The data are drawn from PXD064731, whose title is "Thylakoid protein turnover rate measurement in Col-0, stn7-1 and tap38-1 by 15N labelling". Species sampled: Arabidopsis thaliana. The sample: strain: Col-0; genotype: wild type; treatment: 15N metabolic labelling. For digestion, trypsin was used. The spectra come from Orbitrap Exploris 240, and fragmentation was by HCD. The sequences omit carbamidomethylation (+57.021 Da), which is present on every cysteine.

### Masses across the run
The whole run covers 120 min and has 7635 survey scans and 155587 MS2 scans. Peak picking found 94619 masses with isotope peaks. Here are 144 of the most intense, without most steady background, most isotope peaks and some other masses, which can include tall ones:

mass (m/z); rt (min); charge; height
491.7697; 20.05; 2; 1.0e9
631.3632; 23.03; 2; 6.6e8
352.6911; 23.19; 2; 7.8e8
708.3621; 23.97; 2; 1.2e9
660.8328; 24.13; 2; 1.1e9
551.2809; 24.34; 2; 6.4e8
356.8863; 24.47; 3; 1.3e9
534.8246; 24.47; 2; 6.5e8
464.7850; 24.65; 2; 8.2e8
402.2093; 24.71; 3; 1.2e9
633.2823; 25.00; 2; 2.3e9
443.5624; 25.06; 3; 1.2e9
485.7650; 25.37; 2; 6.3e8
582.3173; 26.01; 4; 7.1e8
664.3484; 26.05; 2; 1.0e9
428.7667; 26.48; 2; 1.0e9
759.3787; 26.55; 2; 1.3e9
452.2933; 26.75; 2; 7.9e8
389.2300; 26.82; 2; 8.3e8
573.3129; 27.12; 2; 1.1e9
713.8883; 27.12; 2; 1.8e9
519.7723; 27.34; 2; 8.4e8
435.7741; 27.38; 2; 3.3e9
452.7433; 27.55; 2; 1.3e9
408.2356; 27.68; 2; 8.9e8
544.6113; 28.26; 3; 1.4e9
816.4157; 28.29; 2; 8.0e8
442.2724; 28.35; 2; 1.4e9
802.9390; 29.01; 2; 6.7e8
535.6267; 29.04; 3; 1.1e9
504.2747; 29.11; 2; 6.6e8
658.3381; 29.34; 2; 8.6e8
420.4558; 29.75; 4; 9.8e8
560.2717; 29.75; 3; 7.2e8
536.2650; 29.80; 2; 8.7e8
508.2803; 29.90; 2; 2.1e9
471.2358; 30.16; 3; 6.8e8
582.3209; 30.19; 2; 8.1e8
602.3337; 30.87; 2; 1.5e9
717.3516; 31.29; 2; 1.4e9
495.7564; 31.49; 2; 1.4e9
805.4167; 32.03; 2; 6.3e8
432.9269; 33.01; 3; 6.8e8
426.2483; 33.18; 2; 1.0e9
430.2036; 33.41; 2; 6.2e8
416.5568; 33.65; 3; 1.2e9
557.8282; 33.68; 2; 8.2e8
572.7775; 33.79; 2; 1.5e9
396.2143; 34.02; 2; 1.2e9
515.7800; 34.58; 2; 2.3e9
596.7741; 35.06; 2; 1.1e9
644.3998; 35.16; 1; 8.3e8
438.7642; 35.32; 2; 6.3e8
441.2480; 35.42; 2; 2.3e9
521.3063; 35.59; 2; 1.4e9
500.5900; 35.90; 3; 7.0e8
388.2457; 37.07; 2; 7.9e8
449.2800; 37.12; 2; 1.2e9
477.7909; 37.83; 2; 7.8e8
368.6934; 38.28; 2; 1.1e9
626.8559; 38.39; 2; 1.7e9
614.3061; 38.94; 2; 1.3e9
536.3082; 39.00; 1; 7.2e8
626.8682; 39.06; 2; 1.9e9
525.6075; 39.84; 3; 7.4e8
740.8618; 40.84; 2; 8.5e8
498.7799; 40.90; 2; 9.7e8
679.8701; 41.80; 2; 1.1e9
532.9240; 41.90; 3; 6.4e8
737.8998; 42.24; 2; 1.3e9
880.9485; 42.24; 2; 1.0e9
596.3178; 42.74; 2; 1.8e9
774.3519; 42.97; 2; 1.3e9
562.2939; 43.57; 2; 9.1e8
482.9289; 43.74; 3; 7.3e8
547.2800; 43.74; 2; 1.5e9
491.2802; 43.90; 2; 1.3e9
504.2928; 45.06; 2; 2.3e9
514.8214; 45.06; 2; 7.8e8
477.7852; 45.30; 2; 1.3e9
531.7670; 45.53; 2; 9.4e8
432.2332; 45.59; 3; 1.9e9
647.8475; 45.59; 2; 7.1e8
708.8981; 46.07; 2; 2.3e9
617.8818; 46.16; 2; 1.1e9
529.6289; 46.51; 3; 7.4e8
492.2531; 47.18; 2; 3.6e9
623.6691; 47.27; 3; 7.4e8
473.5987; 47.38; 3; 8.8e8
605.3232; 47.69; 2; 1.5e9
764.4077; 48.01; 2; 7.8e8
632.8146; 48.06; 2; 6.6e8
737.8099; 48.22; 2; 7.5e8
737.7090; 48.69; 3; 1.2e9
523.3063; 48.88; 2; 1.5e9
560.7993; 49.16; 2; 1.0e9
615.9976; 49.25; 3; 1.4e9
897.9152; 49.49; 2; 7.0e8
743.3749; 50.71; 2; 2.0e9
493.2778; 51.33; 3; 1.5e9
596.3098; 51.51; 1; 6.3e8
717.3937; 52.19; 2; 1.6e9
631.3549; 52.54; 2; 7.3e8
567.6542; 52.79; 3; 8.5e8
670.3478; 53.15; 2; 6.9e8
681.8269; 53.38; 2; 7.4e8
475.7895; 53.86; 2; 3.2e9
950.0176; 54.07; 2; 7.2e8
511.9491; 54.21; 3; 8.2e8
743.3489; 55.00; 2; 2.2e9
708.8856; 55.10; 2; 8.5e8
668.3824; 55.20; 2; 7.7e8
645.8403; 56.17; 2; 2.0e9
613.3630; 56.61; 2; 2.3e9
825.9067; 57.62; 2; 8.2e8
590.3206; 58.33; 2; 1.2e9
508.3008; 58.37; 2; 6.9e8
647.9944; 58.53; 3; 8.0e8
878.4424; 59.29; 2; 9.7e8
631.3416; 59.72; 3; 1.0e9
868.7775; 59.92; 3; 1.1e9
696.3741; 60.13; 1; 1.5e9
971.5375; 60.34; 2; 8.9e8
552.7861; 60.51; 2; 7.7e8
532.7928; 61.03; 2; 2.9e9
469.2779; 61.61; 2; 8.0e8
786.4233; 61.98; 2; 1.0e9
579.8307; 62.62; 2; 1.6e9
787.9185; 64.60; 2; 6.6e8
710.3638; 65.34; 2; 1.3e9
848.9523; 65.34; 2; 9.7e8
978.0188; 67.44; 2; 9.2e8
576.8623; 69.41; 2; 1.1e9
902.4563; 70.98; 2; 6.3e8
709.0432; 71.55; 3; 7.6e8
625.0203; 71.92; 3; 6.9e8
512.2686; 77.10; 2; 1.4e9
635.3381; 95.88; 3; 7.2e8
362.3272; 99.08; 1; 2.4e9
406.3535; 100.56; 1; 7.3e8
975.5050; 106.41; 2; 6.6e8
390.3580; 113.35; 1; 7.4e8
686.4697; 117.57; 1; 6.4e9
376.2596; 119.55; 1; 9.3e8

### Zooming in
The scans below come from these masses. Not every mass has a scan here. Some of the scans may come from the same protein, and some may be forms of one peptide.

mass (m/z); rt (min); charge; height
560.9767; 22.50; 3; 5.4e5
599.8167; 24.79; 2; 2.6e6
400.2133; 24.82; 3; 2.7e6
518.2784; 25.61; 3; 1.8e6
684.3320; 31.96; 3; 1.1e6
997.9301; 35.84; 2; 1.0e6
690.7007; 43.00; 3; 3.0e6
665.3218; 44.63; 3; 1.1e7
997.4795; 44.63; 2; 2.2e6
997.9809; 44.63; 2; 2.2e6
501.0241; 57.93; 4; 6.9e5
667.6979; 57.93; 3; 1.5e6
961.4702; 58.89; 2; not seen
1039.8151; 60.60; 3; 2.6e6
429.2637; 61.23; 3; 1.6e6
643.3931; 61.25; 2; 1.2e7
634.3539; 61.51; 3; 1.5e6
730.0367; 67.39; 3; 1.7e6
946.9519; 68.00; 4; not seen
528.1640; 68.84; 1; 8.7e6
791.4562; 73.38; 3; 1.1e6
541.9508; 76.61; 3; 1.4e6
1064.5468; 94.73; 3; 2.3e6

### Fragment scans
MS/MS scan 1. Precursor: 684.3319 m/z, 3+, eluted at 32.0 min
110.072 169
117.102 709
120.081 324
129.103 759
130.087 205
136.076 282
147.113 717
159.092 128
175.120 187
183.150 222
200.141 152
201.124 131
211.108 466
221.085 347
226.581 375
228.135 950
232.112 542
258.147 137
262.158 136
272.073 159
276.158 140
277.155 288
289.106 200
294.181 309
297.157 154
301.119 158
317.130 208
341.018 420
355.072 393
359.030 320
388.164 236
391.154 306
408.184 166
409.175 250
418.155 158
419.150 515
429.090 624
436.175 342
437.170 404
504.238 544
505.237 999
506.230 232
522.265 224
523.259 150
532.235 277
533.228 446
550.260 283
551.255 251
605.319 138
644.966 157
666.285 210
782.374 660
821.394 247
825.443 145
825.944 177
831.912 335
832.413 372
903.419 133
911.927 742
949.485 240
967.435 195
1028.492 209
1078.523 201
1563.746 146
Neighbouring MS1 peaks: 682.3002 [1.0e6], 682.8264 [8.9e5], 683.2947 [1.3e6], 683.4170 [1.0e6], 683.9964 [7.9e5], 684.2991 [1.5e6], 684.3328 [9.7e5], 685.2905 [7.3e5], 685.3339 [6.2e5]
Putative IDs: {"VQCVGAEDLEKSETDLEK at M+1": 0.99}
Explained peaks: [(228.135, "b2+"), (129.103, "y1-H2O+"), (911.927, "y16++"), (147.113, "y1+"), (782.374, "y14++"), (211.108, "b2-NH3+"), (832.413, "y15++ isotope"), (831.912, "y15++"), (821.394, "y7+"), (949.485, "y8+"), (388.164, "b3+"), (317.130, "CVG internal"), (130.087, "y1-NH3+"), (1078.523, "y9+"), (967.435, "y17-NH3++"), (200.141, "a2+"), (1563.746, "y14+"), (276.158, "y2+"), (605.319, "y5+"), (258.147, "y2-H2O+"), (903.419, "y16-NH3++")]

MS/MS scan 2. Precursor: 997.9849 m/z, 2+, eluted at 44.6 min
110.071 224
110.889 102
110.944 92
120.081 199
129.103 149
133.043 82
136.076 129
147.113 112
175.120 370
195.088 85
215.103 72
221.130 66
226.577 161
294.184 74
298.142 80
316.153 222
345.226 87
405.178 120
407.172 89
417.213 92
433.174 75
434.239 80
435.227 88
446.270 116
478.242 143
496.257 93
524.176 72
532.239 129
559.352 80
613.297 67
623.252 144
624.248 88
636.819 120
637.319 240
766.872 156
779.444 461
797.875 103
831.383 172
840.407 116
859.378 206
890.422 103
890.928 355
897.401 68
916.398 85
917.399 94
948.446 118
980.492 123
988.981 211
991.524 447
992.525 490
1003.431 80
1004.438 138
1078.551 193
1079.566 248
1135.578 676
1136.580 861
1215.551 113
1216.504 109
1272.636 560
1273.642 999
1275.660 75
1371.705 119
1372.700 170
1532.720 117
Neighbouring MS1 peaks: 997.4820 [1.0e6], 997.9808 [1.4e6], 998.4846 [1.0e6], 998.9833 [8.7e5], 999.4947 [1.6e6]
Putative IDs: {"VDTFCVHGSPDGYITGIR at M+1": 0.99}
Explained peaks: [(1273.642, "y12+ isotope"), (1136.580, "y11+ isotope"), (1135.578, "y11+"), (1272.636, "y12+"), (992.525, "y9+ isotope"), (779.444, "y7+"), (991.524, "y9+"), (175.120, "y1+"), (890.928, "y16++ isotope"), (637.319, "y12++ isotope"), (110.071, "H immonium"), (316.153, "b3+"), (859.378, "b7+"), (120.081, "F immonium"), (1078.551, "y10+"), (831.383, "y15-NH3++"), (1372.700, "y13+ isotope"), (623.252, "b5+"), (1004.438, "b9+ isotope"), (136.076, "Y immonium"), (636.819, "y12++"), (1371.705, "y13+"), (446.270, "y4+"), (890.422, "y16++"), (917.399, "b8+ isotope"), (435.227, "GYIT internal"), (345.226, "y3+"), (195.088, "HG internal"), (916.398, "b8+"), (133.043, "C(cam) immonium"), (298.142, "b3-H2O+"), (559.352, "y5+"), (1003.431, "b9+"), (433.174, "PDGY internal"), (215.103, "b2+")]

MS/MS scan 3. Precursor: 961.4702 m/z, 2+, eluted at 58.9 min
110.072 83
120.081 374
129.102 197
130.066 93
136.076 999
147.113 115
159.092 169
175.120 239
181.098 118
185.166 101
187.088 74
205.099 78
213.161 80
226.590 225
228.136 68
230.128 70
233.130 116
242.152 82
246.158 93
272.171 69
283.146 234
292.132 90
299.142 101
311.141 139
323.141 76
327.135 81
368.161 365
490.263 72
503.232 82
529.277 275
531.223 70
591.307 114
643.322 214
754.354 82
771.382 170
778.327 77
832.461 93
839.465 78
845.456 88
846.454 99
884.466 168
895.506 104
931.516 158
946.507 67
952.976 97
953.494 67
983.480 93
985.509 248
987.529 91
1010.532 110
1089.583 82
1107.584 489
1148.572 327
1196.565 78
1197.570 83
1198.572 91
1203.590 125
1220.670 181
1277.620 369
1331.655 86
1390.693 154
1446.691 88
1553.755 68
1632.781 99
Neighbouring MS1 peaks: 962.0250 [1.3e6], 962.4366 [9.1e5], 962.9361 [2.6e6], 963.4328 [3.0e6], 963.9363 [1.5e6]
Putative IDs: {"GFYYIEYTLQNPGEAR at M+1": 0.90}
Explained peaks: [(136.076, "Y immonium"), (120.081, "F immonium"), (1277.620, "y11+"), (368.161, "b3+"), (1148.572, "y10+"), (529.277, "y5+"), (985.509, "y9+"), (175.120, "y1+"), (283.146, "FY-CO internal"), (643.322, "y6+"), (771.382, "y7+"), (884.466, "y8+"), (1390.693, "y12+"), (311.141, "FY internal"), (299.142, "YY-CO internal"), (246.158, "y2+"), (242.152, "LQ internal"), (754.354, "y7-NH3+"), (503.232, "a4+"), (327.135, "YY internal"), (205.099, "b2+"), (187.088, "b2-H2O+"), (531.223, "b4+"), (1553.755, "y13+")]

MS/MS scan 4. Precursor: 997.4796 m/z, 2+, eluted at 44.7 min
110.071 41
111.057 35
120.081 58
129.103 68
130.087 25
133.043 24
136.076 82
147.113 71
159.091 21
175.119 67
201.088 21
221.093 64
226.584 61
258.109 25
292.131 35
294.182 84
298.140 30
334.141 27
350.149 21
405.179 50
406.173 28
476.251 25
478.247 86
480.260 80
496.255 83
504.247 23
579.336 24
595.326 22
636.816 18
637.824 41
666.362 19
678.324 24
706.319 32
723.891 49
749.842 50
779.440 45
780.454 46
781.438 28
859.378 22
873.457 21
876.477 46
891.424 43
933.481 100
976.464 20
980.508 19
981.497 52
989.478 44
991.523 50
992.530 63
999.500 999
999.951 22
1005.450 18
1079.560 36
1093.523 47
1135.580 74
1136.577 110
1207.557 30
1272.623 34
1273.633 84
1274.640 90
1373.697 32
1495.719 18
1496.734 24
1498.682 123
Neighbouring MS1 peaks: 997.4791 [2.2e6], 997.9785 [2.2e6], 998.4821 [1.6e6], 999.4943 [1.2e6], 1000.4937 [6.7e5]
Putative IDs: {"VDTFCVHGSPDGYITGIR": 0.90}
Explained peaks: [(496.255, "y9++"), (136.076, "Y immonium"), (1135.580, "y11+"), (175.119, "y1+"), (120.081, "F immonium"), (991.523, "y9+"), (779.440, "y7+"), (110.071, "H immonium"), (1272.623, "y12+"), (298.140, "b3-H2O+"), (133.043, "C(cam) immonium"), (859.378, "b7+"), (636.816, "y12++")]

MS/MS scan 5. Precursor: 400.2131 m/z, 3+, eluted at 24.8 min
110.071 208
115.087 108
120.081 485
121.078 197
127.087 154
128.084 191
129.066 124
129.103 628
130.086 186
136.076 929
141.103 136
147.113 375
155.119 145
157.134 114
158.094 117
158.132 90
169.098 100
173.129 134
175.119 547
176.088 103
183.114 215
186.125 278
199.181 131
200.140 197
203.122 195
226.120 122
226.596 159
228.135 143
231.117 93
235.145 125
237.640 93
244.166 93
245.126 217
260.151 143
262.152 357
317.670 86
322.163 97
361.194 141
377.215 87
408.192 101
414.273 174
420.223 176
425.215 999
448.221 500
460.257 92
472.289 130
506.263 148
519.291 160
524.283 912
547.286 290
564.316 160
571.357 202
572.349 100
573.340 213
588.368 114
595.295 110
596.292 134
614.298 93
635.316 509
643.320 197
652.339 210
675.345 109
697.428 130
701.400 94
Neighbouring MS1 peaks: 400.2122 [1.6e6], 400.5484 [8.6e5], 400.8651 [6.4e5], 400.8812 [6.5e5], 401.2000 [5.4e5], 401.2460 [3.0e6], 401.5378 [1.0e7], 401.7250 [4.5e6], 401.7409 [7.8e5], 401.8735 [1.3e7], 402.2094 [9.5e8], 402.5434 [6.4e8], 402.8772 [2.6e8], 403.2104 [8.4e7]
Putative IDs: {"DKGFVQVYSR": 0.99}
Explained peaks: [(425.215, "y3+"), (136.076, "Y immonium"), (524.283, "y4+"), (175.119, "y1+"), (635.316, "y5-NH3+"), (448.221, "b4+"), (120.081, "F immonium"), (262.152, "y2+"), (547.286, "b5+"), (186.125, "KG internal"), (245.126, "y2-NH3+"), (652.339, "y5+"), (200.140, "VQ-CO internal"), (420.223, "a4+"), (519.291, "a5+"), (228.135, "VQ internal"), (226.120, "b2-H2O+"), (158.094, "y1-NH3+"), (675.345, "b6+"), (408.192, "y3-NH3+"), (317.670, "y5-H2O++")]

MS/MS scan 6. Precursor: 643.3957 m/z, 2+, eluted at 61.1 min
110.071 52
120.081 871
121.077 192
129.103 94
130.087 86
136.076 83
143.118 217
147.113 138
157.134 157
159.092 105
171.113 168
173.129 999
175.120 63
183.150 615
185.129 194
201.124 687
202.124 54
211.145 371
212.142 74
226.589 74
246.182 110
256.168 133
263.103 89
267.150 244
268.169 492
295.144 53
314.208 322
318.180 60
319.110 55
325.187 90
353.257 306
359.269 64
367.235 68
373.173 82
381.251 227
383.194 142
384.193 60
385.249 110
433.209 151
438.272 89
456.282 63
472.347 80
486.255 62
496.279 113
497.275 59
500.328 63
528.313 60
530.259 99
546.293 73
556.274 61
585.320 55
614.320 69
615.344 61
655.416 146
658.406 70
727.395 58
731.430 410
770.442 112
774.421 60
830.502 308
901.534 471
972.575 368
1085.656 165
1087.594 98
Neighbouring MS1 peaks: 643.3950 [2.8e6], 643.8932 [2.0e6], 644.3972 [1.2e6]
Putative IDs: {"SILAAVSGDLIVK": 0.99}
Explained peaks: [(173.129, "a2+"), (201.124, "b2+"), (901.534, "y9+"), (731.430, "y7+"), (972.575, "y10+"), (314.208, "b3+"), (830.502, "y8+"), (1085.656, "y11+"), (147.113, "y1+"), (256.168, "LAA internal"), (246.182, "y2+"), (385.249, "b4+"), (129.103, "y1-H2O+"), (438.272, "b5-H2O+"), (130.087, "y1-NH3+"), (373.173, "SGDL internal"), (472.347, "y4+"), (367.235, "b4-H2O+"), (359.269, "y3+"), (456.282, "b5+")]

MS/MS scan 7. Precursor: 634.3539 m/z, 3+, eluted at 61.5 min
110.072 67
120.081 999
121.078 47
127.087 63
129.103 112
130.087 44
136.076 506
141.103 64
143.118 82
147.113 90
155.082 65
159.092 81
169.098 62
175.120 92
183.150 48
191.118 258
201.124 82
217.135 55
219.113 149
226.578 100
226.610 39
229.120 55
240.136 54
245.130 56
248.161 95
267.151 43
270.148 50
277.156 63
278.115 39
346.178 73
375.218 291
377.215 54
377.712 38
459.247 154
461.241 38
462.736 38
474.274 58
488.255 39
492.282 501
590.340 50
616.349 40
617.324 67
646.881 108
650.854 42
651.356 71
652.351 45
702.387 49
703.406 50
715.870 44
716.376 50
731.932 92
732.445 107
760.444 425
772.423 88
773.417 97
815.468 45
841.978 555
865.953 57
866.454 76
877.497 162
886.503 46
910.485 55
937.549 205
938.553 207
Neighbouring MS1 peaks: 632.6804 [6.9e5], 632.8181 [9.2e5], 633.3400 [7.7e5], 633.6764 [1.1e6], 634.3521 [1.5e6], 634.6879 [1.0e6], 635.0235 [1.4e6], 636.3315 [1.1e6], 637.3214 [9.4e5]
Putative IDs: {"FAYGGIILRPGFIYGTR": 0.99}
Explained peaks: [(120.081, "F immonium"), (841.978, "y15++"), (136.076, "Y immonium"), (760.444, "y14++"), (191.118, "a2+"), (877.497, "y16++"), (219.113, "b2+"), (646.881, "y11++"), (175.120, "y1+"), (731.932, "y13++"), (155.082, "PG internal"), (127.087, "PG-CO internal"), (277.156, "IY internal"), (910.485, "y8+"), (590.340, "y10++"), (703.406, "b13++"), (278.115, "YGG internal")]

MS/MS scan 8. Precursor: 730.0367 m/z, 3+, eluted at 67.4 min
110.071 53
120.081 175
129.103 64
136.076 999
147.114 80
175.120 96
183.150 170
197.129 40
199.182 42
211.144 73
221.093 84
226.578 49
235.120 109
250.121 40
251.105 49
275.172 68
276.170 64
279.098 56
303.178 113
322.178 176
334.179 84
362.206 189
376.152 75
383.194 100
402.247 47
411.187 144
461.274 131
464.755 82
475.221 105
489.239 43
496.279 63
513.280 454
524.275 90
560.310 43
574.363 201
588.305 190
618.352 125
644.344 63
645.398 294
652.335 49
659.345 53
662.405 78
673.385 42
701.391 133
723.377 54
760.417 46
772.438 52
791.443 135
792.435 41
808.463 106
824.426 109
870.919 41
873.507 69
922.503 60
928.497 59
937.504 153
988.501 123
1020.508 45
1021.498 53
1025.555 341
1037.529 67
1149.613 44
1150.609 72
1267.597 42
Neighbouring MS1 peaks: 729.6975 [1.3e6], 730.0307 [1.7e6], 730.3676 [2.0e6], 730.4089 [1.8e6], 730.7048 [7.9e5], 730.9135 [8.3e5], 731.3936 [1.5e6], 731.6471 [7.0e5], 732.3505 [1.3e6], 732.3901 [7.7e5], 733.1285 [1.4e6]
Putative IDs: {"LPYDVIATDYDNYALVSGAK": 0.99}
Explained peaks: [(136.076, "Y immonium"), (645.398, "y7+"), (574.363, "y6+"), (588.305, "b5+"), (362.206, "y4+"), (183.150, "a2+"), (791.443, "y8-NH3+"), (701.391, "b6+"), (461.274, "y5+"), (988.501, "b9+"), (808.463, "y8+"), (475.221, "PYDV internal"), (147.114, "y1+"), (376.152, "PYD internal"), (211.144, "b2+"), (275.172, "y3+"), (1037.529, "y10+"), (129.103, "y1-H2O+"), (922.503, "y9+"), (279.098, "YD internal"), (659.345, "PYDVIA internal"), (772.438, "b7+"), (251.105, "YD-CO internal"), (1020.508, "y10-NH3+"), (489.239, "b4+"), (560.310, "a5+")]

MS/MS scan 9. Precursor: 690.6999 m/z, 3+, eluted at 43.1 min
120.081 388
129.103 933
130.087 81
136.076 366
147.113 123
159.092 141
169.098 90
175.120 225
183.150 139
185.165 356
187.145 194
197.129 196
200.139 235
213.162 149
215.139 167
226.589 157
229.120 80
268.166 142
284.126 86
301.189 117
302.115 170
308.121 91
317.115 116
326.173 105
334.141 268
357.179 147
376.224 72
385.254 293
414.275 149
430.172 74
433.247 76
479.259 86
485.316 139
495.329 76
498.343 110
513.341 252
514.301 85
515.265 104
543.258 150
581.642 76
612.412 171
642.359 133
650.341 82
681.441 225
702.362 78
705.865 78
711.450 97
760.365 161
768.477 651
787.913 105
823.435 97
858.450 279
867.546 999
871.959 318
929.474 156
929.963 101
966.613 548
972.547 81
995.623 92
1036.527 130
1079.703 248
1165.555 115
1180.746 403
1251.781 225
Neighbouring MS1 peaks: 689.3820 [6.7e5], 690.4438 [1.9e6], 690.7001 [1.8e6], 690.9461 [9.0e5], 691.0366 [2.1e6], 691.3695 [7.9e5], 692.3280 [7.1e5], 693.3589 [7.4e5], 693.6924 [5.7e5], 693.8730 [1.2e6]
Putative IDs: {"VLDPAFQGAGQKPGTEIWR": 0.90}
Explained peaks: [(120.081, "F immonium"), (185.165, "a2+"), (871.959, "y16++"), (858.450, "y7+"), (175.120, "y1+"), (929.474, "y17++"), (213.162, "b2+"), (159.092, "W immonium"), (787.913, "y14++"), (823.435, "y15++"), (650.341, "y12++"), (705.865, "y13-NH3++"), (581.642, "y16+++")]

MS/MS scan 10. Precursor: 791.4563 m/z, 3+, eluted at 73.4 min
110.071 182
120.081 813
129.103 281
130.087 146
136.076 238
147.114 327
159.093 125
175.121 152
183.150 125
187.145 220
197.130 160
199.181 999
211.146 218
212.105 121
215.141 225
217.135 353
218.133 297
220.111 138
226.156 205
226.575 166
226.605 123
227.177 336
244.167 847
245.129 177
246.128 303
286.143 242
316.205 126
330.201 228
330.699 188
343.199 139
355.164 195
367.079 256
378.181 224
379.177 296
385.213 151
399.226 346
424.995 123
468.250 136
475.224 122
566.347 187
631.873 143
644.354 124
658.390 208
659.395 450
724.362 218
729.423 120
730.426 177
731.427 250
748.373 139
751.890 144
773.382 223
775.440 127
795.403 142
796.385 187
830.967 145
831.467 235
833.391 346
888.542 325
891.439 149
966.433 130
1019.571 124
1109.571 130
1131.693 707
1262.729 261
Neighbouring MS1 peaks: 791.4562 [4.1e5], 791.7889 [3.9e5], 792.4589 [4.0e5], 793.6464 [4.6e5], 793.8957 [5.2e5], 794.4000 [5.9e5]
Putative IDs: {"LLGDVTIANGGVMPNIHSLLLPK": 0.90}
Explained peaks: [(199.181, "a2+"), (244.167, "y2+"), (1131.693, "y10+"), (399.226, "b4+"), (227.177, "b2+"), (147.114, "y1+"), (129.103, "y1-H2O+"), (1262.729, "y11+"), (286.143, "LGD internal"), (831.467, "y16++ isotope"), (226.156, "y2-H2O+"), (566.347, "y10++"), (110.071, "H immonium"), (385.213, "LGDV internal"), (130.087, "y1-NH3+"), (830.967, "y16++"), (631.873, "y11++"), (729.423, "y14-H2O++")]

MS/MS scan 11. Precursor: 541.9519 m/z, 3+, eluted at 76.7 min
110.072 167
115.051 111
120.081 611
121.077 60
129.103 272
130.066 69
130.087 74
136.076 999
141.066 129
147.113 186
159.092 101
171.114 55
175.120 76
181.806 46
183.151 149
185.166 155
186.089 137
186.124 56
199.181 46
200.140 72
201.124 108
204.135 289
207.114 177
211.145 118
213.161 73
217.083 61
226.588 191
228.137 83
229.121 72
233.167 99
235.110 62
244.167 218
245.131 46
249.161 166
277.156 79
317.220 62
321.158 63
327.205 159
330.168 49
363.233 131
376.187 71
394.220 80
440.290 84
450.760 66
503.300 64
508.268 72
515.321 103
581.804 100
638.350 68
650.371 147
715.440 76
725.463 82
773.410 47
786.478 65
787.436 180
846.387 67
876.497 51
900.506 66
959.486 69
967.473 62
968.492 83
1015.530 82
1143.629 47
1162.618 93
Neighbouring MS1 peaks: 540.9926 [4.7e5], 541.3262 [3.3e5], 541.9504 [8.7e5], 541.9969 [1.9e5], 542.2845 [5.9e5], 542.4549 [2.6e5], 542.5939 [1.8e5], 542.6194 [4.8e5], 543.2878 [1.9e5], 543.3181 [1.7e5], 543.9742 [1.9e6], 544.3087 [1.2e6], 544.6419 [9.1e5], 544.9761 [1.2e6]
Putative IDs: {"GGAYLFDIHFWIGK": 0.99}
Explained peaks: [(136.076, "Y immonium"), (120.081, "F immonium"), (204.135, "y2+"), (129.103, "y1-H2O+"), (147.113, "y1+"), (787.436, "y6+"), (207.114, "AY-CO internal"), (110.072, "H immonium"), (249.161, "YL-CO internal"), (650.371, "y5+"), (186.089, "b3+"), (115.051, "b2+"), (201.124, "DI-CO internal"), (159.092, "W immonium"), (581.804, "y9++"), (1162.618, "y9+"), (1015.530, "y8+"), (394.220, "y6++"), (277.156, "YL internal"), (130.087, "y1-NH3+"), (508.268, "y8++"), (229.121, "DI internal"), (376.187, "LFD internal"), (638.350, "y10++"), (900.506, "y7+"), (450.760, "y7++"), (503.300, "y4+"), (235.110, "AY internal"), (317.220, "y3+"), (186.124, "y2-H2O+"), (171.114, "IG internal")]
Probably co-isolated: LVNLVEIDPLASIPK, charge 3, m/z 540.99; its peaks: b2+ 213.161, y2+ 244.167, b3+ 327.205, b4+ 440.290, y5+ 515.321, y7+ 725.463

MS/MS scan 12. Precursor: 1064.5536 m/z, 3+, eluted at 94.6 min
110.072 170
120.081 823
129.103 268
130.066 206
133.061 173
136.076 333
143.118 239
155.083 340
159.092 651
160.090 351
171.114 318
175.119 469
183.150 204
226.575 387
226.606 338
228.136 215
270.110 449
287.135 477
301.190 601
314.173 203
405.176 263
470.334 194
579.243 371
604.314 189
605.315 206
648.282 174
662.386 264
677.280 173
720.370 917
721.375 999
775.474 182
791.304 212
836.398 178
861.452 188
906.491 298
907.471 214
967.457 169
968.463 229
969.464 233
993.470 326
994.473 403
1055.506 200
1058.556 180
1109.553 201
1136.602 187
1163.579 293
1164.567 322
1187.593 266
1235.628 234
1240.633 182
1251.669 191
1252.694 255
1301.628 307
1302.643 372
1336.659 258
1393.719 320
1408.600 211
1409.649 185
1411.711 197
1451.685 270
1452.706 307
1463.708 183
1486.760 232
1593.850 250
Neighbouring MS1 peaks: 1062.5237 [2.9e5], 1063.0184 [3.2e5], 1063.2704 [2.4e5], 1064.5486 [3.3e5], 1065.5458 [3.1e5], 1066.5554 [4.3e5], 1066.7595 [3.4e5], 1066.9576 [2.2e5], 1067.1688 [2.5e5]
Putative IDs: {"RPM[+15.9949]WITSGLENPTVTVQEMVMLSTSVLR": 0.90}
Explained peaks: [(159.092, "W immonium"), (175.119, "y1+"), (1393.719, "y12+"), (1301.628, "b11+"), (1452.706, "b26++"), (906.491, "y8+"), (1187.593, "b10+"), (662.386, "y6+"), (1593.850, "y14+"), (1136.602, "y10+"), (775.474, "y7+"), (1058.556, "b9+")]

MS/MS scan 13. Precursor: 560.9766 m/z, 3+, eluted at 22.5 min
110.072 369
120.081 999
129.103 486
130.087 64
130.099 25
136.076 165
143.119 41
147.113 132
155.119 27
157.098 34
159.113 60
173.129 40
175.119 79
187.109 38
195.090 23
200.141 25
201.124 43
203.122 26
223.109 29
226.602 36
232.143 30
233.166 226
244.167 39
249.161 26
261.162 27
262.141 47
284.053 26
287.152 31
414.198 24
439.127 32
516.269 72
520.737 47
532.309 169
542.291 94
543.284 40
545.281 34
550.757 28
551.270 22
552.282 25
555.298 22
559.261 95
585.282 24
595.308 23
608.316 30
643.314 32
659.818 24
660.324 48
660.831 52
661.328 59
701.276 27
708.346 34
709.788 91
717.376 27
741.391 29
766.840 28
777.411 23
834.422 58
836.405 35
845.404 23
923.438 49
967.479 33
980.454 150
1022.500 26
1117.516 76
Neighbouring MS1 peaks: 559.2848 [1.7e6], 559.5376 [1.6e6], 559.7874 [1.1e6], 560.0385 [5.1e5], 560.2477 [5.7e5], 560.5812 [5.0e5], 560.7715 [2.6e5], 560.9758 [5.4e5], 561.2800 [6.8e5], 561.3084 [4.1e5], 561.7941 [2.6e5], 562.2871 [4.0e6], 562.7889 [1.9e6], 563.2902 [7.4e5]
Putative IDs: {"KASLLFGTHHVVEDK": 0.60}
Explained peaks: [(120.081, "F immonium"), (129.103, "y1-H2O+"), (110.072, "H immonium"), (147.113, "y1+"), (130.087, "y1-NH3+"), (262.141, "y2+"), (741.391, "y13++"), (200.141, "b2+"), (555.298, "precursor-NH3+++")]

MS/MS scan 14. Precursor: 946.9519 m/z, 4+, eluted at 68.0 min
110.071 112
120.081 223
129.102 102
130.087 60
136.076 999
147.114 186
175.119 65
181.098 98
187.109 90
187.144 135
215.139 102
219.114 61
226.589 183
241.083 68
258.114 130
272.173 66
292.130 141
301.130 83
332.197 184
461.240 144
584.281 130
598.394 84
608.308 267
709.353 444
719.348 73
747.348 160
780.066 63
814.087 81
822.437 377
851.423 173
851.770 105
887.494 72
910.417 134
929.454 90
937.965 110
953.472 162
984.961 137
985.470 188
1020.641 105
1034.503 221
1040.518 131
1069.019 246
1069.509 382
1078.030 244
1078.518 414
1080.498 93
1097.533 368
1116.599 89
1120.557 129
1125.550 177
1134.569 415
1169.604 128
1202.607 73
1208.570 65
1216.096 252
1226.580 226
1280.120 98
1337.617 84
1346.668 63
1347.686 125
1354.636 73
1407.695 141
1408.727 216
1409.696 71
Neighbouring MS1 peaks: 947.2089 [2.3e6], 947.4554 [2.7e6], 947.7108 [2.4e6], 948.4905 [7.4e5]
Putative IDs: {"AFVEHYYSTFDANRPGLVSLYQEGSMLTFEGQK": 0.99}
Explained peaks: [(136.076, "Y immonium"), (709.353, "y6+"), (1134.569, "b20++"), (1069.509, "b19-NH3++"), (822.437, "y7+"), (1097.533, "y10+"), (608.308, "y5+"), (1216.096, "b21++"), (1069.019, "b19-H2O++"), (1078.030, "b19++"), (1226.580, "y11+"), (120.081, "F immonium"), (1034.503, "b18++"), (985.470, "y18-NH3++"), (147.114, "y1+"), (332.197, "y3+"), (1125.550, "b20-H2O++"), (953.472, "y8+"), (747.348, "b6+"), (461.240, "y4+"), (292.130, "YQ internal"), (984.961, "b17++"), (187.144, "LT-CO internal"), (910.417, "b7+"), (1040.518, "y9+"), (584.281, "b5+"), (110.071, "H immonium"), (215.139, "LT internal"), (129.102, "y1-H2O+"), (1280.120, "b22++"), (1080.498, "b9-H2O+"), (187.109, "VS internal"), (1337.617, "y12-NH3+"), (301.130, "HY internal"), (1354.636, "y12+"), (1208.570, "y11-H2O+"), (219.114, "b2+"), (130.087, "y1-NH3+")]

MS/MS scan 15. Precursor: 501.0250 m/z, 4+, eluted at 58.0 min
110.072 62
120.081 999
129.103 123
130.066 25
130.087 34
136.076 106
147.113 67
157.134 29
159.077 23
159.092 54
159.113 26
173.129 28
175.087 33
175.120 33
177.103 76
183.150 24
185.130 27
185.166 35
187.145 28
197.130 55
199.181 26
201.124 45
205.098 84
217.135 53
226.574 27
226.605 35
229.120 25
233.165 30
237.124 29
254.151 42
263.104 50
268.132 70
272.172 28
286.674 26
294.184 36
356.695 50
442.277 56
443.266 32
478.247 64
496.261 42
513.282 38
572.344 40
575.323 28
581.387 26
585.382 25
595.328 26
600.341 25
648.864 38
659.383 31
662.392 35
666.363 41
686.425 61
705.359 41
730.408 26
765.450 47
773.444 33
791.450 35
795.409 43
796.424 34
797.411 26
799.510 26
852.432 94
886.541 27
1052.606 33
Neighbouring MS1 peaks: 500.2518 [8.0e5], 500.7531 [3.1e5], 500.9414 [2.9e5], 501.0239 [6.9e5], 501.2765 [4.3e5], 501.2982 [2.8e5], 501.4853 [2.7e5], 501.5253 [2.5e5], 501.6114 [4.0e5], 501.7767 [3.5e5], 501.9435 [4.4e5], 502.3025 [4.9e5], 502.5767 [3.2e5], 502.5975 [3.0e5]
Putative IDs: {"KSVQFDPFTSVFETLKK": 0.90}
Explained peaks: [(120.081, "F immonium"), (129.103, "y1-H2O+"), (147.113, "y1+"), (765.450, "y6+"), (705.359, "b6+"), (648.864, "y11++"), (130.087, "y1-NH3+"), (1052.606, "y9+"), (443.266, "b4+"), (600.341, "y10++")]

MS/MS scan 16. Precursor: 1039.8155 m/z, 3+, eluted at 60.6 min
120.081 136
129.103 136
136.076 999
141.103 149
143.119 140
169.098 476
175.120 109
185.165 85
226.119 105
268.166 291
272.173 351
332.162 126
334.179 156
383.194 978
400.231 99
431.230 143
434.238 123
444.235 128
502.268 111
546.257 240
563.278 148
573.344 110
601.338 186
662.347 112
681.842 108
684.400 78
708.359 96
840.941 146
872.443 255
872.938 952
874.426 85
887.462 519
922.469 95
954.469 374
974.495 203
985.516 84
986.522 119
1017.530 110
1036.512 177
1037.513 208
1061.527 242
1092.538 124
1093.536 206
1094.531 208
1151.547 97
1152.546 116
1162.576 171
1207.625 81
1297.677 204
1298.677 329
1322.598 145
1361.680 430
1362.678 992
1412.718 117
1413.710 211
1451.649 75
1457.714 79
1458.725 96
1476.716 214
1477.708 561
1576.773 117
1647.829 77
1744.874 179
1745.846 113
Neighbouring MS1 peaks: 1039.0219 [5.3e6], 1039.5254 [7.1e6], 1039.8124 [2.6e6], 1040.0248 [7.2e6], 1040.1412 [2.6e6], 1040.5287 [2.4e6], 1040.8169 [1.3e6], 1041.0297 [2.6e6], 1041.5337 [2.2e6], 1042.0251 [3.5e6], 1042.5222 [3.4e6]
Putative IDs: {"LVDKIDFGELCNDFECTSSPQVESTAR": 0.90}
Explained peaks: [(887.462, "y8+"), (1061.527, "y10+"), (546.257, "y5-NH3+"), (974.495, "y9+"), (1162.576, "y11+"), (563.278, "y5+"), (1322.598, "y12+"), (120.081, "F immonium"), (444.235, "y8++"), (434.238, "y4+"), (662.347, "y6+"), (1017.530, "b9+"), (175.120, "y1+"), (185.165, "a2+"), (684.400, "b6+"), (1451.649, "y13+")]

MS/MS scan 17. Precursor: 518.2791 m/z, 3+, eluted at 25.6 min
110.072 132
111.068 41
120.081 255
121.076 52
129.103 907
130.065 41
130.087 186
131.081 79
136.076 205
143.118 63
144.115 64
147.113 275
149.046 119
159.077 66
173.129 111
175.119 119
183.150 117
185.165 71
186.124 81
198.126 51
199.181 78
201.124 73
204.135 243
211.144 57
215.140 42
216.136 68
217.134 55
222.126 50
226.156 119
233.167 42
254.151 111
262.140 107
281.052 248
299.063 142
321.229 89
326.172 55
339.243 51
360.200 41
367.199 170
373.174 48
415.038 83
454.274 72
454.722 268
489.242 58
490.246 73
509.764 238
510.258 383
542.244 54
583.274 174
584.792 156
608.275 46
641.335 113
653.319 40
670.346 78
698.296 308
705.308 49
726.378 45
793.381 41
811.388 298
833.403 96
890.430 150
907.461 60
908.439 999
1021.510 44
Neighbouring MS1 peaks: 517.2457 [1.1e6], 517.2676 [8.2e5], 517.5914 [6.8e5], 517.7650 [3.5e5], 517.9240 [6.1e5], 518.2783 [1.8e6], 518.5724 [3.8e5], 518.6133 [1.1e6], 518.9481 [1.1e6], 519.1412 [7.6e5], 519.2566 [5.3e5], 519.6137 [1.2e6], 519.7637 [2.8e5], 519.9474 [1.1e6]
Putative IDs: {"ASLLFGTHHVVEDK": 0.99}
Explained peaks: [(129.103, "y1-H2O+"), (147.113, "y1+"), (120.081, "F immonium"), (130.087, "y1-NH3+"), (584.792, "y10++"), (110.072, "H immonium"), (641.335, "y11++"), (254.151, "b3-H2O+"), (262.140, "y2+"), (131.081, "a2+"), (490.246, "y4+"), (159.077, "b2+"), (373.174, "y3-H2O+"), (726.378, "y6+"), (1021.510, "y9+")]

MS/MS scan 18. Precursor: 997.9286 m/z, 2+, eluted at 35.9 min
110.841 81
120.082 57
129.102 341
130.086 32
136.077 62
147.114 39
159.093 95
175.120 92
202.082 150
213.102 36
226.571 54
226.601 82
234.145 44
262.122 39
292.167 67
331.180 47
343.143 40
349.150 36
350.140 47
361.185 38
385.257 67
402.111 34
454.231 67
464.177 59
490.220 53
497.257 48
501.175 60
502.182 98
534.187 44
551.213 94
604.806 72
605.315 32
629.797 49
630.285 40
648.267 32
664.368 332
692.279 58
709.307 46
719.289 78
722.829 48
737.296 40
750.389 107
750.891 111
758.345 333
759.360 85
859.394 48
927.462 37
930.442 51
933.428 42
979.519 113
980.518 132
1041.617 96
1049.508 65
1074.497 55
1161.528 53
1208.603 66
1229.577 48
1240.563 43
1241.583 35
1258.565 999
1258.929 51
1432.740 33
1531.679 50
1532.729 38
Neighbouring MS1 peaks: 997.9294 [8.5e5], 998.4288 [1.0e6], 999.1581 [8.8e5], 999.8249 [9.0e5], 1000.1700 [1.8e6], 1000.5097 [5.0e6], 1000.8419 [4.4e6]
Putative IDs: {"SNFDSWPSGSATPGNEEGR": 0.99}
Explained peaks: [(1258.565, "y13+"), (758.345, "y7+"), (202.082, "b2+"), (159.093, "W immonium"), (551.213, "b5+"), (175.120, "y1+"), (719.289, "b6-H2O+"), (464.177, "b4+"), (120.082, "F immonium"), (1074.497, "y11+"), (490.220, "y4+"), (1161.528, "y12+"), (930.442, "y9+"), (1531.679, "y15+"), (629.797, "y13++"), (722.829, "y14++"), (859.394, "y8+"), (534.187, "b5-NH3+"), (1240.563, "y13-H2O+"), (737.296, "b6+"), (262.122, "NF internal"), (361.185, "y3+"), (349.150, "b3+")]

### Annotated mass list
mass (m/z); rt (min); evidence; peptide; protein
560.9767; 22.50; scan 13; KASLLFGTHHVVEDK (uncertain); VLN2, if the peptide is right
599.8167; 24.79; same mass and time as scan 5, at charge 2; DKGFVQVYSR; CHL
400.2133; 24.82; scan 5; DKGFVQVYSR; CHL
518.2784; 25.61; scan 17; ASLLFGTHHVVEDK; VLN2
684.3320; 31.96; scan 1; VQCVGAEDLEKSETDLEK at M+1; CHL
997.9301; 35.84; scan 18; SNFDSWPSGSATPGNEEGR; VLN2
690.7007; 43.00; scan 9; VLDPAFQGAGQKPGTEIWR; VLN2
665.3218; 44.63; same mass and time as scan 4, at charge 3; VDTFCVHGSPDGYITGIR; CHL
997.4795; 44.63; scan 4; VDTFCVHGSPDGYITGIR; CHL
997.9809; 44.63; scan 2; VDTFCVHGSPDGYITGIR at M+1; CHL
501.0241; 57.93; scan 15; KSVQFDPFTSVFETLKK; CHL
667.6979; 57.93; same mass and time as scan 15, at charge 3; KSVQFDPFTSVFETLKK; CHL
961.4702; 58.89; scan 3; GFYYIEYTLQNPGEAR at M+1; PPD3
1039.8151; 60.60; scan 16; LVDKIDFGELCNDFECTSSPQVESTAR; Transmembrane protein, putative (DUF2358) (Q8L604)
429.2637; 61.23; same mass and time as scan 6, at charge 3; SILAAVSGDLIVK; Transmembrane protein, putative (DUF2358) (Q8L604)
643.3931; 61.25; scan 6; SILAAVSGDLIVK; Transmembrane protein, putative (DUF2358) (Q8L604)
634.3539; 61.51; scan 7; FAYGGIILRPGFIYGTR; protein-serine/threonine phosphatase (A0A7G2F6K7)
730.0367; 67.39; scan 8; LPYDVIATDYDNYALVSGAK; CHL
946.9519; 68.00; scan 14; AFVEHYYSTFDANRPGLVSLYQEGSMLTFEGQK; NTF2A
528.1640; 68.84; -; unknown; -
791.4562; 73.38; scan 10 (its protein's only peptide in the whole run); LLGDVTIANGGVMPNIHSLLLPK; At3g20670 (rests on one peptide)
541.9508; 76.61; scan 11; GGAYLFDIHFWIGK; VLN2 (or a close relative)
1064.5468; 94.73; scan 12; RPM[+15.9949]WITSGLENPTVTVQEMVMLSTSVLR; Transmembrane protein, putative (DUF2358) (Q8L604)

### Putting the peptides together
- Scans 1, 2, 4, 5, 8 and 15: 5 peptides of Chloroplastic lipocalin (CHL, Q9STS7). These scans cover residues 179-196, 199-216, 237-266 and 330-346 of its 353 residues.
- Scans 6, 12 and 16: 3 peptides of Transmembrane protein, putative (DUF2358) (At1g65230, Q8L604). These scans cover residues 58-84, 124-151 and 162-174 of its 286 residues.
- Scans 9, 11, 17 and 18: 4 peptides of Villin-2 (VLN2, O81644). These scans cover residues 5-23, 56-69, 337-355 and 733-746 of its 976 residues. 1 of the peptides could also come from a close relative. Scan 13 may belong here too.